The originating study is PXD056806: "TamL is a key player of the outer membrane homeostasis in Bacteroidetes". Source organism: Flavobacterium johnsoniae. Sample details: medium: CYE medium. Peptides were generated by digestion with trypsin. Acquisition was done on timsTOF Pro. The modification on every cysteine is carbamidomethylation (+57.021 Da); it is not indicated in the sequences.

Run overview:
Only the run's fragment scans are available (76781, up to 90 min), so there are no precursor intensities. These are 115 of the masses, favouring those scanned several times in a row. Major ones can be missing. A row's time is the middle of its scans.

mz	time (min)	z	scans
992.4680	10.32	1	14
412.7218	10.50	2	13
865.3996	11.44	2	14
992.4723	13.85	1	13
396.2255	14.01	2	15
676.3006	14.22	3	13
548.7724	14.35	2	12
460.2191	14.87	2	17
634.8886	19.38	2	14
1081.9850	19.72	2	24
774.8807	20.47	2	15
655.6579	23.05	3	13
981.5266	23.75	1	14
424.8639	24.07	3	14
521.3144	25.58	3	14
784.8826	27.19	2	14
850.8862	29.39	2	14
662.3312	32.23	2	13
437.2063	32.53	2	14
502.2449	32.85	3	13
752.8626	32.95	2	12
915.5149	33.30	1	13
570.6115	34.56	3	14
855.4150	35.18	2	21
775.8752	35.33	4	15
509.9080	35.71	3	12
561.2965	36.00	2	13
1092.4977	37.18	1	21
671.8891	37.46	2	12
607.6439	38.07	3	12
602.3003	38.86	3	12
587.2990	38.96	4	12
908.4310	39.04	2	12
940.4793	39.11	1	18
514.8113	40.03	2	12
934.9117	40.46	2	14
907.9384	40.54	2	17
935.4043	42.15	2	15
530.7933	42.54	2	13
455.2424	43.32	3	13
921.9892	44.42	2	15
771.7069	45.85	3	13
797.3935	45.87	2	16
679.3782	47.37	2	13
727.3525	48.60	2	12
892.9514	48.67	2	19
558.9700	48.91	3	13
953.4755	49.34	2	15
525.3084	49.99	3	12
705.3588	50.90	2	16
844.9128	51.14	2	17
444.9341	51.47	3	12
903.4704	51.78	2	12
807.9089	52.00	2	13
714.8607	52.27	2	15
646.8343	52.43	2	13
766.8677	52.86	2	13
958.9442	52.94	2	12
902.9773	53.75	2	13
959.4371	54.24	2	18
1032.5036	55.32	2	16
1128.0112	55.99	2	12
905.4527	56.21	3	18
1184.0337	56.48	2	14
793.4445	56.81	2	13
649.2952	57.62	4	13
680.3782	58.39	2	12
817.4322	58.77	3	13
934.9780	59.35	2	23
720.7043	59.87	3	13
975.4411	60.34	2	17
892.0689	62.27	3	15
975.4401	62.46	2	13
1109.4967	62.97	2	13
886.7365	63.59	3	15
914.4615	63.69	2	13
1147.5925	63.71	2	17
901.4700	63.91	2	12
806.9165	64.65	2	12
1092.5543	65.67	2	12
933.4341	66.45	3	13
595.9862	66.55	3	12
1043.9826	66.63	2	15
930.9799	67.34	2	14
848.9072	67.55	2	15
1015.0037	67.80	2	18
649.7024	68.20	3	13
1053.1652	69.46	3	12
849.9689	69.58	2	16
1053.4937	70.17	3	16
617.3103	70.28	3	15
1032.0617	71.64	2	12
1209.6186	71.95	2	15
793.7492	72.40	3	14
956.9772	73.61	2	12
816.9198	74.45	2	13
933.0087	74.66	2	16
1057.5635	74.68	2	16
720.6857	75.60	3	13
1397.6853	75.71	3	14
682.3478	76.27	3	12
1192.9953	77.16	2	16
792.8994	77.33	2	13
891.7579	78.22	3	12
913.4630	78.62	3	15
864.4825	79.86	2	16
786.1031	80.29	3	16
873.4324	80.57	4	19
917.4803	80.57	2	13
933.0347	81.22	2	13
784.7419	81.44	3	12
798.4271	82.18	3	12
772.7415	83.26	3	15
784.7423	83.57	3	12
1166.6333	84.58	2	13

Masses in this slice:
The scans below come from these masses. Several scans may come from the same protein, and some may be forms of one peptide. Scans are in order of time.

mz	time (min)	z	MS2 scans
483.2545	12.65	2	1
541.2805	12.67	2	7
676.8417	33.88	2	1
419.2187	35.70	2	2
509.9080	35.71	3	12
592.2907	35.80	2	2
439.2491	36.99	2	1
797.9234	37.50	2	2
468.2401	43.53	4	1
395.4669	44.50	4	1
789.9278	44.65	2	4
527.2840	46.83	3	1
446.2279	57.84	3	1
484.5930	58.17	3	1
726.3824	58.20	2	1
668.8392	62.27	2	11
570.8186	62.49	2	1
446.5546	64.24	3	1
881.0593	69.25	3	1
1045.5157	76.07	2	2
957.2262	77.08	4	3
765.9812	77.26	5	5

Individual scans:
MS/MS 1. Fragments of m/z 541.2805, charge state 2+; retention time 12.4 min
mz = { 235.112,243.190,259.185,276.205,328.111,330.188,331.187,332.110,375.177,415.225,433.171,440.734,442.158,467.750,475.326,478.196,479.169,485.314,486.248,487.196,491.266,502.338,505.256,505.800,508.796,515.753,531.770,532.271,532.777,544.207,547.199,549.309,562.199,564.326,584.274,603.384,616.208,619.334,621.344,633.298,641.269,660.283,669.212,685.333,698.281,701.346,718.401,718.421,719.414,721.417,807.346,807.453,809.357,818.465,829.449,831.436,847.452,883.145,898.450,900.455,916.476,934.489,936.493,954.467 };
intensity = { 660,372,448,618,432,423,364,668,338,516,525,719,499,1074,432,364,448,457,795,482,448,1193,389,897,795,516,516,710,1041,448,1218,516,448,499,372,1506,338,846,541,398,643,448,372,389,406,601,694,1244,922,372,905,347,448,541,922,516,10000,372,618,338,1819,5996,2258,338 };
ID: FSEDTNLKK, 0.99
Source protein: Protein kinase domain-containing protein (Fjoh_0062, A5FNW3)
Peak identities: b2 = 235.112 | int(SED) = 332.110 | y7-H2O++ = 415.225 | y8++ = 467.750 | b4 = 479.169 | y4-NH3 = 485.314 | y4 = 502.338 | parent-H2O++ = 532.271 | parent-NH3++ = 532.777 | y5 = 603.384 | y6 = 718.401 | b7 = 807.346 | y7-H2O = 829.449 | y7 = 847.452 | y8-H2O = 916.476 | y8 = 934.489

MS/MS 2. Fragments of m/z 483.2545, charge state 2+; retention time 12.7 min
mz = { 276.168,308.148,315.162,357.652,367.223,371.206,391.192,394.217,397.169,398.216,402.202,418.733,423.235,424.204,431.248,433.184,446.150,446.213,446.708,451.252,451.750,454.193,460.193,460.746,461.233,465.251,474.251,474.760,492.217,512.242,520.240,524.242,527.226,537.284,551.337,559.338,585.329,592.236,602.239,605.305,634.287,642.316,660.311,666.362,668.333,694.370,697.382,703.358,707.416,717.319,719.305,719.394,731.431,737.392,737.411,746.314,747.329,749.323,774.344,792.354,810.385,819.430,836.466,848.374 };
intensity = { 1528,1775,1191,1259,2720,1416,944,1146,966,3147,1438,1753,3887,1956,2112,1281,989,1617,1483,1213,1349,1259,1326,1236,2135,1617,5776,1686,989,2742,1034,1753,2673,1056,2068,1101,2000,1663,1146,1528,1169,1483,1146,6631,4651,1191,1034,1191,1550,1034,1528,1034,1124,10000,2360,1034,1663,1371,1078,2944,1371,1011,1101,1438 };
ID: EVADKFTR, 0.95
Source protein: H+-transporting two-sector ATPase, delta/epsilon subunit (atpC, A5FLS0)
Peak identities: y2 = 276.168 | b4-H2O = 397.169 | y7++ = 418.733 | y3 = 423.235 | parent-H2O++ = 474.251 | y4 = 551.337 | y5 = 666.362 | y6-H2O = 719.394 | y6 = 737.392 | y7-NH3 = 819.430 | y7 = 836.466

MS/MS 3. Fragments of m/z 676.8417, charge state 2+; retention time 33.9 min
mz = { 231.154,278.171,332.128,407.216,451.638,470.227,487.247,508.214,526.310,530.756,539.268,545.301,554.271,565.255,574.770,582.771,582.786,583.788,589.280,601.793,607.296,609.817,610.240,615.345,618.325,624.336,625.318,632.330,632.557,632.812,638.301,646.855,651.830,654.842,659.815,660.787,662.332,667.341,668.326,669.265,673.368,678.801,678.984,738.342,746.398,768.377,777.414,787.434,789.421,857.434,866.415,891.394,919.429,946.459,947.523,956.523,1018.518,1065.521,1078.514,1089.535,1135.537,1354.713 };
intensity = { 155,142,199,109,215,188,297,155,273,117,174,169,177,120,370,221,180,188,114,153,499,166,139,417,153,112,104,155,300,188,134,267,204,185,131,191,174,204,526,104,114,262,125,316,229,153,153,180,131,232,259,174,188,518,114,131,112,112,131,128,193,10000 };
ID: KFMAEMKPNSVA, 0.99
Source protein: Xaa-Pro aminopeptidase (SAMN05444388_109128, A0A1M5S5B0)
Peak identities: b3 = 407.216 | y5-NH3 = 470.227 | y5 = 487.247 | b9-NH3++ = 530.756 | b9++ = 539.268 | b10++ = 582.786 | b5-H2O = 589.280 | b5 = 607.296 | y6 = 615.345 | b11++ = 632.330 | parent-NH3++ = 668.326 | b6 = 738.342 | y7 = 746.398 | y8-H2O = 857.434 | b7 = 866.415 | y9 = 946.459

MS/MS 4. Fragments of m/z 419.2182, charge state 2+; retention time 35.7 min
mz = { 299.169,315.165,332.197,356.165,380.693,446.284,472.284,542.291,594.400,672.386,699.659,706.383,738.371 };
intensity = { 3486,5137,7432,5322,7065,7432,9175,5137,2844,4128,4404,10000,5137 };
ID: MFNLQGK, 0.85
Source protein: Protein kinase domain-containing protein (Fjoh_0062, A5FNW3)
Peak identities: int(LQG) = 299.169 | y3-NH3 = 315.165 | y3 = 332.197 | y5-NH3 = 542.291 | y6 = 706.383

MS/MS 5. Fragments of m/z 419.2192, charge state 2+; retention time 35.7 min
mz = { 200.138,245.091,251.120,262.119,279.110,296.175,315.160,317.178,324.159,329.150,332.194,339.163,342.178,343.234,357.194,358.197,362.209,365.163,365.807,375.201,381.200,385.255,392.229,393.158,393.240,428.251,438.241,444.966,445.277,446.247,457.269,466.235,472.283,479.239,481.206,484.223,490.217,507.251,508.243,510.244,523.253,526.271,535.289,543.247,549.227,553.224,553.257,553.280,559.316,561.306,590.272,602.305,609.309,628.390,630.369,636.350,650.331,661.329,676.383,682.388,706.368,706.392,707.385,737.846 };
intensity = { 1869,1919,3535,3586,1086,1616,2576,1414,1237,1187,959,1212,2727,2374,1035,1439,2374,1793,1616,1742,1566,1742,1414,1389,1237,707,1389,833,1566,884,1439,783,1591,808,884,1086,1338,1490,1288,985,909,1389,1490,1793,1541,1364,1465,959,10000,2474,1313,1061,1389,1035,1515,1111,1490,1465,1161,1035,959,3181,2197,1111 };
ID: MFNLQGK, 0.98
Source protein: Protein kinase domain-containing protein (Fjoh_0062, A5FNW3)
Peak identities: a2 = 251.120 | y3 = 332.194 | a3 = 365.163 | int(FNL) = 375.201 | b3 = 393.158 | y4-NH3 = 428.251 | y4 = 445.277 | y5 = 559.316 | y6 = 706.392

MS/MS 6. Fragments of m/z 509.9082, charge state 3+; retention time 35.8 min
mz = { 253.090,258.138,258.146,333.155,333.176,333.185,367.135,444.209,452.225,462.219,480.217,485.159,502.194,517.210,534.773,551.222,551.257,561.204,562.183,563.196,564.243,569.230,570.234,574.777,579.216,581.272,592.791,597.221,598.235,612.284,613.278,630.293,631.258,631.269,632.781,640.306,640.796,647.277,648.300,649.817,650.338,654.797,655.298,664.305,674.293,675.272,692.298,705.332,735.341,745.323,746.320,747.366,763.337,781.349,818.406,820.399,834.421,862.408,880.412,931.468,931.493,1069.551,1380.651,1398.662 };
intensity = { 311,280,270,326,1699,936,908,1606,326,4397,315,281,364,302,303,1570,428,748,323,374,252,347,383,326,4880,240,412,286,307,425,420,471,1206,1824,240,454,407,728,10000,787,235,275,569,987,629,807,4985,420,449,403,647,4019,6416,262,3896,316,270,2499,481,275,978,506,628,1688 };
ID: ETNDHIAVWEGEK, 0.99
Source protein: Xaa-Pro aminopeptidase (SAMN05444388_109128, A0A1M5S5B0)
Peak identities: y2-H2O = 258.146 | y3 = 333.176 | int(NDH) = 367.135 | y4-H2O = 444.209 | y4 = 462.219 | int(NDHI) = 480.217 | int(WEGE) = 502.194 | y9++ = 534.773 | a5 = 569.230 | b5-H2O = 579.216 | b5 = 597.221 | y5-H2O = 630.293 | y5-NH3 = 631.269 | y11-H2O++ = 640.306 | y11-NH3++ = 640.796 | y5 = 648.300 | b6-H2O = 692.298 | y6 = 747.366 | b7-H2O = 763.337 | b7 = 781.349 | y7 = 818.406 | b8-H2O = 862.408 | b8 = 880.412 | y8 = 931.493 | y12-H2O = 1380.651 | y12 = 1398.662

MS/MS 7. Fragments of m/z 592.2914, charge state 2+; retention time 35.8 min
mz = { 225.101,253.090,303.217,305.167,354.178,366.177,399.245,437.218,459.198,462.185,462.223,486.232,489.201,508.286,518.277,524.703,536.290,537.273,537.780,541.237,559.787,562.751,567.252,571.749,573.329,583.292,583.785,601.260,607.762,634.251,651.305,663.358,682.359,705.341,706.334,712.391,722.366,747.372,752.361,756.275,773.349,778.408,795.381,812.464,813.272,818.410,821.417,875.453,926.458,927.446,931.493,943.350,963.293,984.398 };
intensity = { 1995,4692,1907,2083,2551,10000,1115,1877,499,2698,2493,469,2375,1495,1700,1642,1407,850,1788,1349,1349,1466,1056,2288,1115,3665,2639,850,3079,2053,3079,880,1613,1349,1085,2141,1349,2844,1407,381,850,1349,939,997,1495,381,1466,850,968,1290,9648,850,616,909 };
Against scan 6, this peptide measures about 344.13 Da lighter. Shared peaks include that scan's y4, y6, y7 and y8. Shifted by that mass: that scan's b7 to 437.218 (b4 here), b8 to 536.290 (b5 here).
ID: DHIAVWEGEK, 0.99
Source protein: Xaa-Pro aminopeptidase (SAMN05444388_109128, A0A1M5S5B0)
Peak identities: a2 = 225.101 | b3 = 366.177 | b4 = 437.218 | y4 = 462.223 | b5-H2O = 518.277 | b5 = 536.290 | parent-H2O++ = 583.292 | parent-NH3++ = 583.785 | b6 = 722.366 | y6 = 747.372 | y7 = 818.410 | y8 = 931.493

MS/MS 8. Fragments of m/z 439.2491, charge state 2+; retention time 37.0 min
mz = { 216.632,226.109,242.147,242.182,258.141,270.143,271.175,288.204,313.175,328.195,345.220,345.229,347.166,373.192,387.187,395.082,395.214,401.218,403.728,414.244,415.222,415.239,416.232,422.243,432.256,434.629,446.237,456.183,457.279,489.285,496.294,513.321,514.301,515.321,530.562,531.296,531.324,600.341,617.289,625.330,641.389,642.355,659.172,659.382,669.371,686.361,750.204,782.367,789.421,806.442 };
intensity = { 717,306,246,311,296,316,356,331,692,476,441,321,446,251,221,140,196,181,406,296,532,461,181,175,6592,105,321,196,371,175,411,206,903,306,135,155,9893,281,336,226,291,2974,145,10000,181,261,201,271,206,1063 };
ID: AFQVSGIR, 0.99
Source protein: Xaa-Pro aminopeptidase (SAMN05444388_109128, A0A1M5S5B0)
Peak identities: y4++ = 216.632 | y2-NH3 = 271.175 | y2 = 288.204 | y3-NH3 = 328.195 | y3 = 345.220 | b3 = 347.166 | y7-NH3++ = 395.214 | y7++ = 403.728 | y4-H2O = 414.244 | y4-NH3 = 415.222 | y4 = 432.256 | b4 = 446.237 | y5-H2O = 513.321 | y5-NH3 = 514.301 | y5 = 531.324 | y6-NH3 = 642.355 | y6 = 659.382 | b7-NH3 = 686.361 | y7-NH3 = 789.421 | y7 = 806.442

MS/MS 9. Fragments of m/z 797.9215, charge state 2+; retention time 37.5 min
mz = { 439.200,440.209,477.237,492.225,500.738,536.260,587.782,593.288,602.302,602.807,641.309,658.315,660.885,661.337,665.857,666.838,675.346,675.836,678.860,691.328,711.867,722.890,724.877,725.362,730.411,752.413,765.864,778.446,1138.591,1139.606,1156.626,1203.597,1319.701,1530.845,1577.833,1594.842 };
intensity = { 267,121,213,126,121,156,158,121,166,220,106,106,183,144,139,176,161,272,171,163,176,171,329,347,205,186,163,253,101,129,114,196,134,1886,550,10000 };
ID: M[+15.9949]KYHQINSALFVK, 0.90
Source protein: Xaa-Pro aminopeptidase (SAMN05444388_109128, A0A1M5S5B0)
Peak identities: b3 = 439.200 | b8-H2O++ = 500.738 | b9-H2O++ = 536.260 | b10-NH3++ = 593.288 | b11++ = 675.346 | b12++ = 724.877 | y7 = 778.446 | y10-NH3 = 1139.606 | y10 = 1156.626 | y11 = 1319.701 | parent = 1594.842

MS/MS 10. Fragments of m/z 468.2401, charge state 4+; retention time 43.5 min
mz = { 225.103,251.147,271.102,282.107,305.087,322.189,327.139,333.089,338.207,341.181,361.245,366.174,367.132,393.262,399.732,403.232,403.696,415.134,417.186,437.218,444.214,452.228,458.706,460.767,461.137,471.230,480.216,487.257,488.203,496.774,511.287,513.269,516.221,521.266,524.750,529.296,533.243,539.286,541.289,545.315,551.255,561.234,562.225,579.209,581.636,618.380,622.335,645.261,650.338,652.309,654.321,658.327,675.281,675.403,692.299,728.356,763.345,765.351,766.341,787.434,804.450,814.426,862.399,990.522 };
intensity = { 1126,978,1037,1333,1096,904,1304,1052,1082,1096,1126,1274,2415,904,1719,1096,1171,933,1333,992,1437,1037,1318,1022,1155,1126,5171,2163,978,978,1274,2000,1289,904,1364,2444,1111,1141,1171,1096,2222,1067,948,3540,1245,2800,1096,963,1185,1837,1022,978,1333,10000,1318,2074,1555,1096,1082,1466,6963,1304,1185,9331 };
Compared with scan 6, this peptide measures about 342.23 Da heavier. Moved by the same mass: that scan's y3 to 675.403 (y6 here), y4 to 804.450 (y7 here), y5 to 990.522 (y8 here).
ID: ETNDHIAVWEGEKLTK, 0.90
Source protein: Xaa-Pro aminopeptidase (SAMN05444388_109128, A0A1M5S5B0)
Peak identities: int(HIA) = 322.189 | y6++ = 338.207 | y3 = 361.245 | int(DHIA) = 437.218 | y8-NH3++ = 487.257 | b9-H2O++ = 524.750 | b5-H2O = 579.209 | y5 = 618.380 | y6 = 675.403 | b6-H2O = 692.299 | b7-H2O = 763.345 | y7-NH3 = 787.434 | y7 = 804.450 | b8-H2O = 862.399 | y8 = 990.522

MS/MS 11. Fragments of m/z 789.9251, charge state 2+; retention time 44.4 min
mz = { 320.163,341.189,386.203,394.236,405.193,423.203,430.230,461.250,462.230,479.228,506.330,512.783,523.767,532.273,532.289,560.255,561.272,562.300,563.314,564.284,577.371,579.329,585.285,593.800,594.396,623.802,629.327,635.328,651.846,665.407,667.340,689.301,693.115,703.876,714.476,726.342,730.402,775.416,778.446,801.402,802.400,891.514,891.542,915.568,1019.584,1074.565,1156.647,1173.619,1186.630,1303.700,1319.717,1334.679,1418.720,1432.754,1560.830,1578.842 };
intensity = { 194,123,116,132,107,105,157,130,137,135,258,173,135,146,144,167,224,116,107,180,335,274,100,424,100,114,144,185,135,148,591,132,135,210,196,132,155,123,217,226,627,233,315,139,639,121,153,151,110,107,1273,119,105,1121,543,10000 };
Relative to scan 9, the neutral mass is about 15.99 Da lighter. The peaks in common include scan 9's y7, y10 and y11. Shifted by that mass, divided by the ion's charge: that scan's b3 to 423.203, b11++ to 667.340.
ID: MKYHQINSALFVK, 0.99
Source protein: Xaa-Pro aminopeptidase (SAMN05444388_109128, A0A1M5S5B0)
Peak identities: int(INSA) = 386.203 | b3-H2O = 405.193 | b3 = 423.203 | y4 = 506.330 | a4 = 532.273 | b4 = 560.255 | y5 = 577.371 | b10-NH3++ = 585.285 | b10++ = 593.800 | y11-NH3++ = 651.846 | b11++ = 667.340 | y7 = 778.446 | b6 = 801.402 | y8 = 891.542 | y9 = 1019.584 | y10 = 1156.647 | y11 = 1319.717 | b12 = 1432.754 | parent = 1578.842

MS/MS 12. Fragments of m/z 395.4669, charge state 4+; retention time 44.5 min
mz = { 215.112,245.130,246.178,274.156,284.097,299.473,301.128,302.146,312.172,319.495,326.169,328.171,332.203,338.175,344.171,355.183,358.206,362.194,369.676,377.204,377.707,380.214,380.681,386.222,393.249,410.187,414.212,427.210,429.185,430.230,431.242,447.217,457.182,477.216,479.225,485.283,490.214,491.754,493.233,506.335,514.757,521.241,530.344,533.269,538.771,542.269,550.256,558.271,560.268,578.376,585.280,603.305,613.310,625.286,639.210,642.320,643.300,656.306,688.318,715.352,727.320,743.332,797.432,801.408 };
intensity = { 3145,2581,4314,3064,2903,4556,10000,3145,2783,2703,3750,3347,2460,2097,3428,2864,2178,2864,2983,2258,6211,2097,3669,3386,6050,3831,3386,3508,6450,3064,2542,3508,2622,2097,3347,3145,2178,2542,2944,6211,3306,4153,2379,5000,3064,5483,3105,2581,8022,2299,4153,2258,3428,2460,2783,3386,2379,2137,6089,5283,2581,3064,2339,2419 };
The same neutral mass as scan 11, in a different charge state and at about the same time. Recurring here: that scan's b4, b6 and y4.
ID: MKYHQINSALFVK, 0.99
Source protein: Xaa-Pro aminopeptidase (SAMN05444388_109128, A0A1M5S5B0)
Peak identities: y2 = 246.178 | y10+++ = 386.222 | y3 = 393.249 | b8-NH3++ = 493.233 | y4 = 506.335 | b4 = 560.268 | b5 = 688.318 | b6 = 801.408

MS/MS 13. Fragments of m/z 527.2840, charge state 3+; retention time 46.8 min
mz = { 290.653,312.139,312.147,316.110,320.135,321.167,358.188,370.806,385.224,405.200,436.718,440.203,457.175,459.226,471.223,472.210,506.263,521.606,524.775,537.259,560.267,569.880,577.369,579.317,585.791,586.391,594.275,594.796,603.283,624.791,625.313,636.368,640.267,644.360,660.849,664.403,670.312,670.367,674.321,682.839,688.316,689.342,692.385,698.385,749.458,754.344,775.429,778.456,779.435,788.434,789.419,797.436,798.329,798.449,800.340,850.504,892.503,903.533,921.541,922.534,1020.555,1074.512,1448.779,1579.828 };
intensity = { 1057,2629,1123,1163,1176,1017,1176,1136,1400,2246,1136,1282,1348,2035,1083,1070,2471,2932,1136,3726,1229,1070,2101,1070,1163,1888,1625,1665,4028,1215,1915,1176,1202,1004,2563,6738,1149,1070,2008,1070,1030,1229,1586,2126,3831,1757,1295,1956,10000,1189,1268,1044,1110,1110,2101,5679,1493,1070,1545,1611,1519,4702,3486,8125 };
Relative to scan 11, this peptide measures about 0.99 Da heavier. Shared peaks include that scan's b4 and y5. Shifted by that mass: that scan's y7 to 779.435, y9 to 1020.555.
ID: MKYHQIN[+0.9840]SALFVK, 0.99
Source protein: Xaa-Pro aminopeptidase (SAMN05444388_109128, A0A1M5S5B0)
Peak identities: b3-H2O = 405.200 | parent-NH3+++ = 521.606 | b4 = 560.267 | y5 = 577.369 | y10++ = 579.317 | b10-NH3++ = 585.791 | y11++ = 660.849 | y6 = 664.403 | b5-H2O = 670.312 | b5 = 688.316 | y7 = 779.435 | y8 = 892.503 | y9 = 1020.555 | b9 = 1074.512 | y12 = 1448.779 | parent = 1579.828

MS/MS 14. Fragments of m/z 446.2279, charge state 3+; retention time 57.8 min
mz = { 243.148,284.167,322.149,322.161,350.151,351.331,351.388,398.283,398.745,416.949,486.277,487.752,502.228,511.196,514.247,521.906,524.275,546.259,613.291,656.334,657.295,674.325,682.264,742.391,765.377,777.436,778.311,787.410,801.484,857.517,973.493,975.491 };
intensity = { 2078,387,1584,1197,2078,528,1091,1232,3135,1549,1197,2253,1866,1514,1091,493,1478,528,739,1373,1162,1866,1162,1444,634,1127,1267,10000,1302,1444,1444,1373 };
ID: TVYWLQDFHK, 0.99
Source protein: Xaa-Pro aminopeptidase (SAMN05444388_109128, A0A1M5S5B0)
Peak identities: y2 = 284.167 | y4 = 546.259 | y5-NH3 = 657.295 | y5 = 674.325 | y6 = 787.410 | y7 = 973.493

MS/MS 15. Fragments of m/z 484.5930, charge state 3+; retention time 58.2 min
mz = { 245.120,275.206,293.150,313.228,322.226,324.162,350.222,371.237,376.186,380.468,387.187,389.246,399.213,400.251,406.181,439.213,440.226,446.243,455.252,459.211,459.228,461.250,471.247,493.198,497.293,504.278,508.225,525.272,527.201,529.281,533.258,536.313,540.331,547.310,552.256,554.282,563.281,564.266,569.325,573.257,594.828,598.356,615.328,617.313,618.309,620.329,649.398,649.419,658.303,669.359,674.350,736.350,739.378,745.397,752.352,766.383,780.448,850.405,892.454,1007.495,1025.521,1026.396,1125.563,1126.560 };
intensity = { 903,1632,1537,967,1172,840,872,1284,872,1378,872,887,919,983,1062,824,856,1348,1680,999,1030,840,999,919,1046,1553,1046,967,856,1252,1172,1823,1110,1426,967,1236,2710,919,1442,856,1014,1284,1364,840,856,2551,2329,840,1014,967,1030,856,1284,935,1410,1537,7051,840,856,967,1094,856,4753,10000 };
ID: NVITDEMLFNKK, 0.99
Source protein: Protein kinase domain-containing protein (Fjoh_0062, A5FNW3)
Peak identities: y2 = 275.206 | y3-H2O = 371.237 | y3 = 389.246 | y7-H2O++ = 446.243 | y7++ = 455.252 | b5-H2O = 525.272 | y4 = 536.313 | y9-H2O++ = 554.282 | y9++ = 563.281 | y5 = 649.398 | y11++ = 669.359 | y6 = 780.448 | y7-NH3 = 892.454 | y8-NH3 = 1007.495 | y9 = 1125.563

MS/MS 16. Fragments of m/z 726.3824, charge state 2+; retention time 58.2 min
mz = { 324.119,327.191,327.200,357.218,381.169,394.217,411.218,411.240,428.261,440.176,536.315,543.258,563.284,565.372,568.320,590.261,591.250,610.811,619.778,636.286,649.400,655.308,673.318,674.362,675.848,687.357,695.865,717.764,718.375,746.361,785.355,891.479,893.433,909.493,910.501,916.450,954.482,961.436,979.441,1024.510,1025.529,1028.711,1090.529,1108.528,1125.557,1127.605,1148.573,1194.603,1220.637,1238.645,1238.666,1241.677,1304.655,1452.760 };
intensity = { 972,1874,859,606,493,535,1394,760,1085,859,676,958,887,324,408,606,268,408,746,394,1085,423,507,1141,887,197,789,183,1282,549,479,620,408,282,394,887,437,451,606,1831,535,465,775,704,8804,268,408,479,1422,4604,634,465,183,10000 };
Same neutral mass as scan 15, in a different charge state and at about the same time. Recurring here: that scan's y4, y5, y9 and y9++.
ID: NVITDEMLFNKK, 0.99
Source protein: Protein kinase domain-containing protein (Fjoh_0062, A5FNW3)
Peak identities: b3 = 327.200 | b4-NH3 = 411.218 | y4 = 536.315 | y9++ = 563.284 | y10-H2O++ = 610.811 | y5 = 649.400 | b7-H2O = 785.355 | y7-H2O = 891.479 | y7 = 909.493 | b8 = 916.450 | y8 = 1024.510 | y9-NH3 = 1108.528 | y9 = 1125.557 | y10-H2O = 1220.637 | y10 = 1238.645

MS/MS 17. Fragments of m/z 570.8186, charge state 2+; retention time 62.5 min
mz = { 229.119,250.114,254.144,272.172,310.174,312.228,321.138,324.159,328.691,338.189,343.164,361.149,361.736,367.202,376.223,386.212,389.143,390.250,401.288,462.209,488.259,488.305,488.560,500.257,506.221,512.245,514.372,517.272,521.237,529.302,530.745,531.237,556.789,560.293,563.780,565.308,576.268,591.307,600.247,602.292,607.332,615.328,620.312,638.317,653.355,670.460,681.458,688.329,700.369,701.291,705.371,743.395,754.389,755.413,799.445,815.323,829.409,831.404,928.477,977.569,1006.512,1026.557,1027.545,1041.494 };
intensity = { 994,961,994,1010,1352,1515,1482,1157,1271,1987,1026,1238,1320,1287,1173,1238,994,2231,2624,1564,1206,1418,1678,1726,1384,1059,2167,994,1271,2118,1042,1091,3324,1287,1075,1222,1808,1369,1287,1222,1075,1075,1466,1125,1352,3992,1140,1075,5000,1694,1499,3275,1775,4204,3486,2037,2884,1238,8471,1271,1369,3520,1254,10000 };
ID: IVVENYLKY, 0.85
Source protein: Protein kinase domain-containing protein (Fjoh_0062, A5FNW3)
Peak identities: y2 = 310.174 | b3 = 312.228 | y5 = 700.369 | y6 = 829.409 | y7 = 928.477 | y8 = 1027.545
Probable co-eluting peptide: ILDRGEAGDNVGLLLR, charge 3, m/z 570.99; its peaks: y3 = 401.288 | y4 = 514.372 | y6 = 670.460 | b10 = 1041.494

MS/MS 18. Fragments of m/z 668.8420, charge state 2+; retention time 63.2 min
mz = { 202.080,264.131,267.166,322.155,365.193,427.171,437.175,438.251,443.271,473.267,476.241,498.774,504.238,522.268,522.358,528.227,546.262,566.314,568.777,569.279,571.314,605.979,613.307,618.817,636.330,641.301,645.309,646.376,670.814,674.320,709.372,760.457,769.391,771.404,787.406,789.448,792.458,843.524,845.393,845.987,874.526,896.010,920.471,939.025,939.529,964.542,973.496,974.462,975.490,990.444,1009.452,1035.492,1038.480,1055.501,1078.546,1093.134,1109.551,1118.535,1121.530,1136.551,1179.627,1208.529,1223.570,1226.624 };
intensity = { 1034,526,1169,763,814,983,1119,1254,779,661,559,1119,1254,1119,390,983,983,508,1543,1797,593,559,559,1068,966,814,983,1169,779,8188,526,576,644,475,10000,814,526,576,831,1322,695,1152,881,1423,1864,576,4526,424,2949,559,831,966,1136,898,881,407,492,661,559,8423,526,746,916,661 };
Same neutral mass as scan 14, in a different charge state, but 5 min later. The peaks in common include that scan's y4, y5, y6 and y7.
ID: TVYWLQDFHK, 0.99
Source protein: Xaa-Pro aminopeptidase (SAMN05444388_109128, A0A1M5S5B0)
Peak identities: y4 = 546.262 | y8++ = 568.777 | y8++ isotope = 569.279 | y5 = 674.320 | y6-H2O = 769.391 | y6 = 787.406 | y7 = 973.496 | b8-H2O = 1035.492 | y8-H2O = 1118.535 | y8 = 1136.551

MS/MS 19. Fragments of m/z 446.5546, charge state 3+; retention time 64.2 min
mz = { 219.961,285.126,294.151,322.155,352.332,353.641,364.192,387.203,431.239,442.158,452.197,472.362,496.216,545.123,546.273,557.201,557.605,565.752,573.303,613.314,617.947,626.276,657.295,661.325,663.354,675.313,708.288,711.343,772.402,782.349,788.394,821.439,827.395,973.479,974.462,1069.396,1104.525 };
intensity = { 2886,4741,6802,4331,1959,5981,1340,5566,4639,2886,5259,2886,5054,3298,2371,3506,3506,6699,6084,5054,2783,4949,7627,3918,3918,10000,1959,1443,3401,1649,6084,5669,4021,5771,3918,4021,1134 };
Against scan 18, the neutral mass is about 0.97 Da heavier. The peaks in common include that scan's y4. Moved by the same mass: scan 18's y6 to 788.394, y7 to 974.462.
ID: TVYWLQ[+0.9840]DFHK, 0.98
Source protein: Xaa-Pro aminopeptidase (SAMN05444388_109128, A0A1M5S5B0)
Peak identities: b3 = 364.192 | y3 = 431.239 | y4 = 546.273 | y5-H2O = 657.295 | b5 = 663.354 | y5 = 675.313 | y6 = 788.394 | y7 = 974.462

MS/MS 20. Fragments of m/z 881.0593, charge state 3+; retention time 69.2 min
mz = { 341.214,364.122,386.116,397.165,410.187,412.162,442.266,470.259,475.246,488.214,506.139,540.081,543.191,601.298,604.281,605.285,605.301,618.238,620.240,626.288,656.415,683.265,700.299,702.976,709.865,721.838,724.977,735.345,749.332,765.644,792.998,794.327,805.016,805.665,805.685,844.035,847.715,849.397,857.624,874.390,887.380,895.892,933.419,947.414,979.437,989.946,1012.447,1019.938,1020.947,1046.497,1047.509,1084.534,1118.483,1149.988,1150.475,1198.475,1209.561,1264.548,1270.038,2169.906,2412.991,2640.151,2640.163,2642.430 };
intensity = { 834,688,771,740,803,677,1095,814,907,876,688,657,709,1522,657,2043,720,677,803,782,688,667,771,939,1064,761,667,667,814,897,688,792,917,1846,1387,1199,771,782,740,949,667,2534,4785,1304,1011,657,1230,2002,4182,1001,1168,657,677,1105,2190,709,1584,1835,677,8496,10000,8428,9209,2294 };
ID: VLNEM[+15.9949]M[+15.9949]TYADTMYINTNEHYR, 0.85
Source protein: a variant or close relative of Xaa-Pro aminopeptidase (SAMN05444388_109128, A0A1M5S5B0)
Peak identities: y6++ = 410.187 | y3 = 475.246 | y4 = 604.281 | y9++ = 605.285 | y14-NH3++ = 887.380 | y14++ = 895.892 | y7 = 933.419 | y16++ = 1019.938 | y8 = 1046.497 | y8 isotope = 1047.509 | y9 = 1209.561

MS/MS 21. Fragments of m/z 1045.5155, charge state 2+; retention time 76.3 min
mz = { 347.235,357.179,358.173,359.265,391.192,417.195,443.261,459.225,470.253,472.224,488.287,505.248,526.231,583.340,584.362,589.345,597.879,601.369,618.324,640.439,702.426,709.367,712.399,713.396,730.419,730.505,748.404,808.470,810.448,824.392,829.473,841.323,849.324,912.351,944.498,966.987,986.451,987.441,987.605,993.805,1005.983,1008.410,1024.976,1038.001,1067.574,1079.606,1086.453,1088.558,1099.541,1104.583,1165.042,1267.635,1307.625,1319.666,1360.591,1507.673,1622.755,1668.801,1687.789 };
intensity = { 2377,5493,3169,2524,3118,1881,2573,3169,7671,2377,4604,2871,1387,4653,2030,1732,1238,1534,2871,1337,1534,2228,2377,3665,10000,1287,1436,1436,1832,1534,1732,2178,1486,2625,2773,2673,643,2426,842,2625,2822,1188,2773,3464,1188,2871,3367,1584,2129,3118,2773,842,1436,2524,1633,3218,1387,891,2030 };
ID: IENIIFPNYYPEFSSEK, 0.90
Source protein: Protein kinase domain-containing protein (Fjoh_0062, A5FNW3)
Peak identities: b3 = 357.179 | b4 = 470.253 | int(NIIF) = 488.287 | b5 = 583.340 | b6-H2O = 712.399 | b6-NH3 = 713.396 | b6 = 730.419 | b7-NH3 = 810.448 | y8 = 986.451 | b9 = 1104.583 | b10 = 1267.635 | y11 = 1360.591 | y12 = 1507.673

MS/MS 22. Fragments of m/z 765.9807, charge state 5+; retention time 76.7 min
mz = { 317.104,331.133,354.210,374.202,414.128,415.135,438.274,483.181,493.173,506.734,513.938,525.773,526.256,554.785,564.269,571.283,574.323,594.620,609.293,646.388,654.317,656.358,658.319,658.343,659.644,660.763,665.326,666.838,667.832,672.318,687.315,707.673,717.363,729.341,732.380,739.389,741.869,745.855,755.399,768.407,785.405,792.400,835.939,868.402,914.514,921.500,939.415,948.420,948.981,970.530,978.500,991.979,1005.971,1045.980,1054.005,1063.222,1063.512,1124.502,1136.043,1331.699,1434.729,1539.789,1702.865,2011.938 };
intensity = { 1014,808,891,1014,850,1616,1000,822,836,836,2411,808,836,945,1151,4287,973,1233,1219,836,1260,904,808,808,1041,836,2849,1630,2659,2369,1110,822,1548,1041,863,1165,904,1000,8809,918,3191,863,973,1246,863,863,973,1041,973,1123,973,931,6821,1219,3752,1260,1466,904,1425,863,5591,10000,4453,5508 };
ID: KFMAEMKPNSVAVFNSNDIYPISADSTLPFAQHR, 0.90
Source protein: Xaa-Pro aminopeptidase (SAMN05444388_109128, A0A1M5S5B0)
Peak identities: y14+++ = 513.938 | b16+++ = 594.620 | y5 = 658.343 | y12++ = 665.326 | b12++ = 667.832 | b13++ = 717.363 | y6 = 755.399 | b18++ = 1005.971 | b19-NH3++ = 1054.005 | y14 = 1539.789 | y15 = 1702.865

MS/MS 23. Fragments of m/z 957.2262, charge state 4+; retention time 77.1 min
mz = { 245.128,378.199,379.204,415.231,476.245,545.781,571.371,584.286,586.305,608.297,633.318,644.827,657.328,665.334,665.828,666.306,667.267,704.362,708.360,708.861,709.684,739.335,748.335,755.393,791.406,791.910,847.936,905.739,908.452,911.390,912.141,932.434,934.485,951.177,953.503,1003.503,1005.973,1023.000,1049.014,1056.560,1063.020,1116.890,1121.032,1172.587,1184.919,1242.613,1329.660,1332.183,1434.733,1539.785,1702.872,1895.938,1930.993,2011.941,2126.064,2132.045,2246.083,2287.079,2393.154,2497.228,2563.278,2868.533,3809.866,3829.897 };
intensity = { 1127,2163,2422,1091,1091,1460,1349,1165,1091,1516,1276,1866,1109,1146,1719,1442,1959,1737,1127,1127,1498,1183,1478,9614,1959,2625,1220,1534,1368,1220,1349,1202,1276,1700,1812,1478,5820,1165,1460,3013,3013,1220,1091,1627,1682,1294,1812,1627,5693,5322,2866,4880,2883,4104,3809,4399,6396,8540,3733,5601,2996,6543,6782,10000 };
The same neutral mass as scan 22, at another charge and at about the same time. Recurring here: that scan's b18++, y6, y12++, y14 and y15.
ID: KFMAEMKPNSVAVFNSNDIYPISADSTLPFAQHR, 0.90
Source protein: Xaa-Pro aminopeptidase (SAMN05444388_109128, A0A1M5S5B0)
Peak identities: int(PF) = 245.128 | y6++ = 378.199 | y10++ = 586.305 | y12++ = 665.334 | b13-H2O++ = 708.360 | b13-NH3++ = 708.861 | y6 = 755.393 | b15++ = 847.936 | b18++ = 1005.973 | y18++ = 1023.000 | y9 = 1056.560 | y30+++ = 1116.890 | y11 = 1242.613 | y12 = 1329.660 | y14 = 1539.785 | y15 = 1702.872 | b17 = 1895.938 | y17 = 1930.993 | y19 = 2132.045 | y20 = 2246.083 | b20 = 2287.079 | y21 = 2393.154 | b22 = 2497.228 | y23 = 2563.278

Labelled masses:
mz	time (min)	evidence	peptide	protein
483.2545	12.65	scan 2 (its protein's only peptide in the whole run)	EVADKFTR	atpC (rests on one peptide)
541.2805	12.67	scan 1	FSEDTNLKK	Protein kinase domain-containing protein (A5FNW3)
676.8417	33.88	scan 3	KFMAEMKPNSVA	Xaa-Pro aminopeptidase (A0A1M5S5B0)
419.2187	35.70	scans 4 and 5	MFNLQGK	Protein kinase domain-containing protein (A5FNW3)
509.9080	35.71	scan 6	ETNDHIAVWEGEK	Xaa-Pro aminopeptidase (A0A1M5S5B0)
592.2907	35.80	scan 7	DHIAVWEGEK	Xaa-Pro aminopeptidase (A0A1M5S5B0)
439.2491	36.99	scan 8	AFQVSGIR	Xaa-Pro aminopeptidase (A0A1M5S5B0)
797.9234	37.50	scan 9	M[+15.9949]KYHQINSALFVK	Xaa-Pro aminopeptidase (A0A1M5S5B0)
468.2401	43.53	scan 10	ETNDHIAVWEGEKLTK	Xaa-Pro aminopeptidase (A0A1M5S5B0)
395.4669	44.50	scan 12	MKYHQINSALFVK	Xaa-Pro aminopeptidase (A0A1M5S5B0)
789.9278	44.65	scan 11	MKYHQINSALFVK	Xaa-Pro aminopeptidase (A0A1M5S5B0)
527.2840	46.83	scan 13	MKYHQIN[+0.9840]SALFVK	Xaa-Pro aminopeptidase (A0A1M5S5B0)
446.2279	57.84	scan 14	TVYWLQDFHK	Xaa-Pro aminopeptidase (A0A1M5S5B0)
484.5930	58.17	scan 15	NVITDEMLFNKK	Protein kinase domain-containing protein (A5FNW3)
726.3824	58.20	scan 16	NVITDEMLFNKK	Protein kinase domain-containing protein (A5FNW3)
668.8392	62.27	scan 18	TVYWLQDFHK	Xaa-Pro aminopeptidase (A0A1M5S5B0)
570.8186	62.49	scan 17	IVVENYLKY	Protein kinase domain-containing protein (A5FNW3)
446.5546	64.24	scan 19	TVYWLQ[+0.9840]DFHK	Xaa-Pro aminopeptidase (A0A1M5S5B0)
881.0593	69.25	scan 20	VLNEM[+15.9949]M[+15.9949]TYADTMYINTNEHYR	a variant or close relative of Xaa-Pro aminopeptidase (A0A1M5S5B0)
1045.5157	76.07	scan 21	IENIIFPNYYPEFSSEK	Protein kinase domain-containing protein (A5FNW3)
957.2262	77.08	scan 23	KFMAEMKPNSVAVFNSNDIYPISADSTLPFAQHR	Xaa-Pro aminopeptidase (A0A1M5S5B0)
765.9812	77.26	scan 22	KFMAEMKPNSVAVFNSNDIYPISADSTLPFAQHR	Xaa-Pro aminopeptidase (A0A1M5S5B0)

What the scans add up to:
- Scans 1, 4, 5, 15, 16, 17 and 21: 5 peptides of Protein kinase domain-containing protein (Fjoh_0062, A5FNW3). These scans cover residues 172-178, 214-230, 319-330, 387-395 and 426-434 of its 434 residues.
- Scans 3, 6, 7, 8, 9, 10, 11, 12, 13, 14, 18, 19, 20, 22 and 23: 9 peptides of Xaa-Pro aminopeptidase (SAMN05444388_109128, A0A1M5S5B0) or of its close relatives.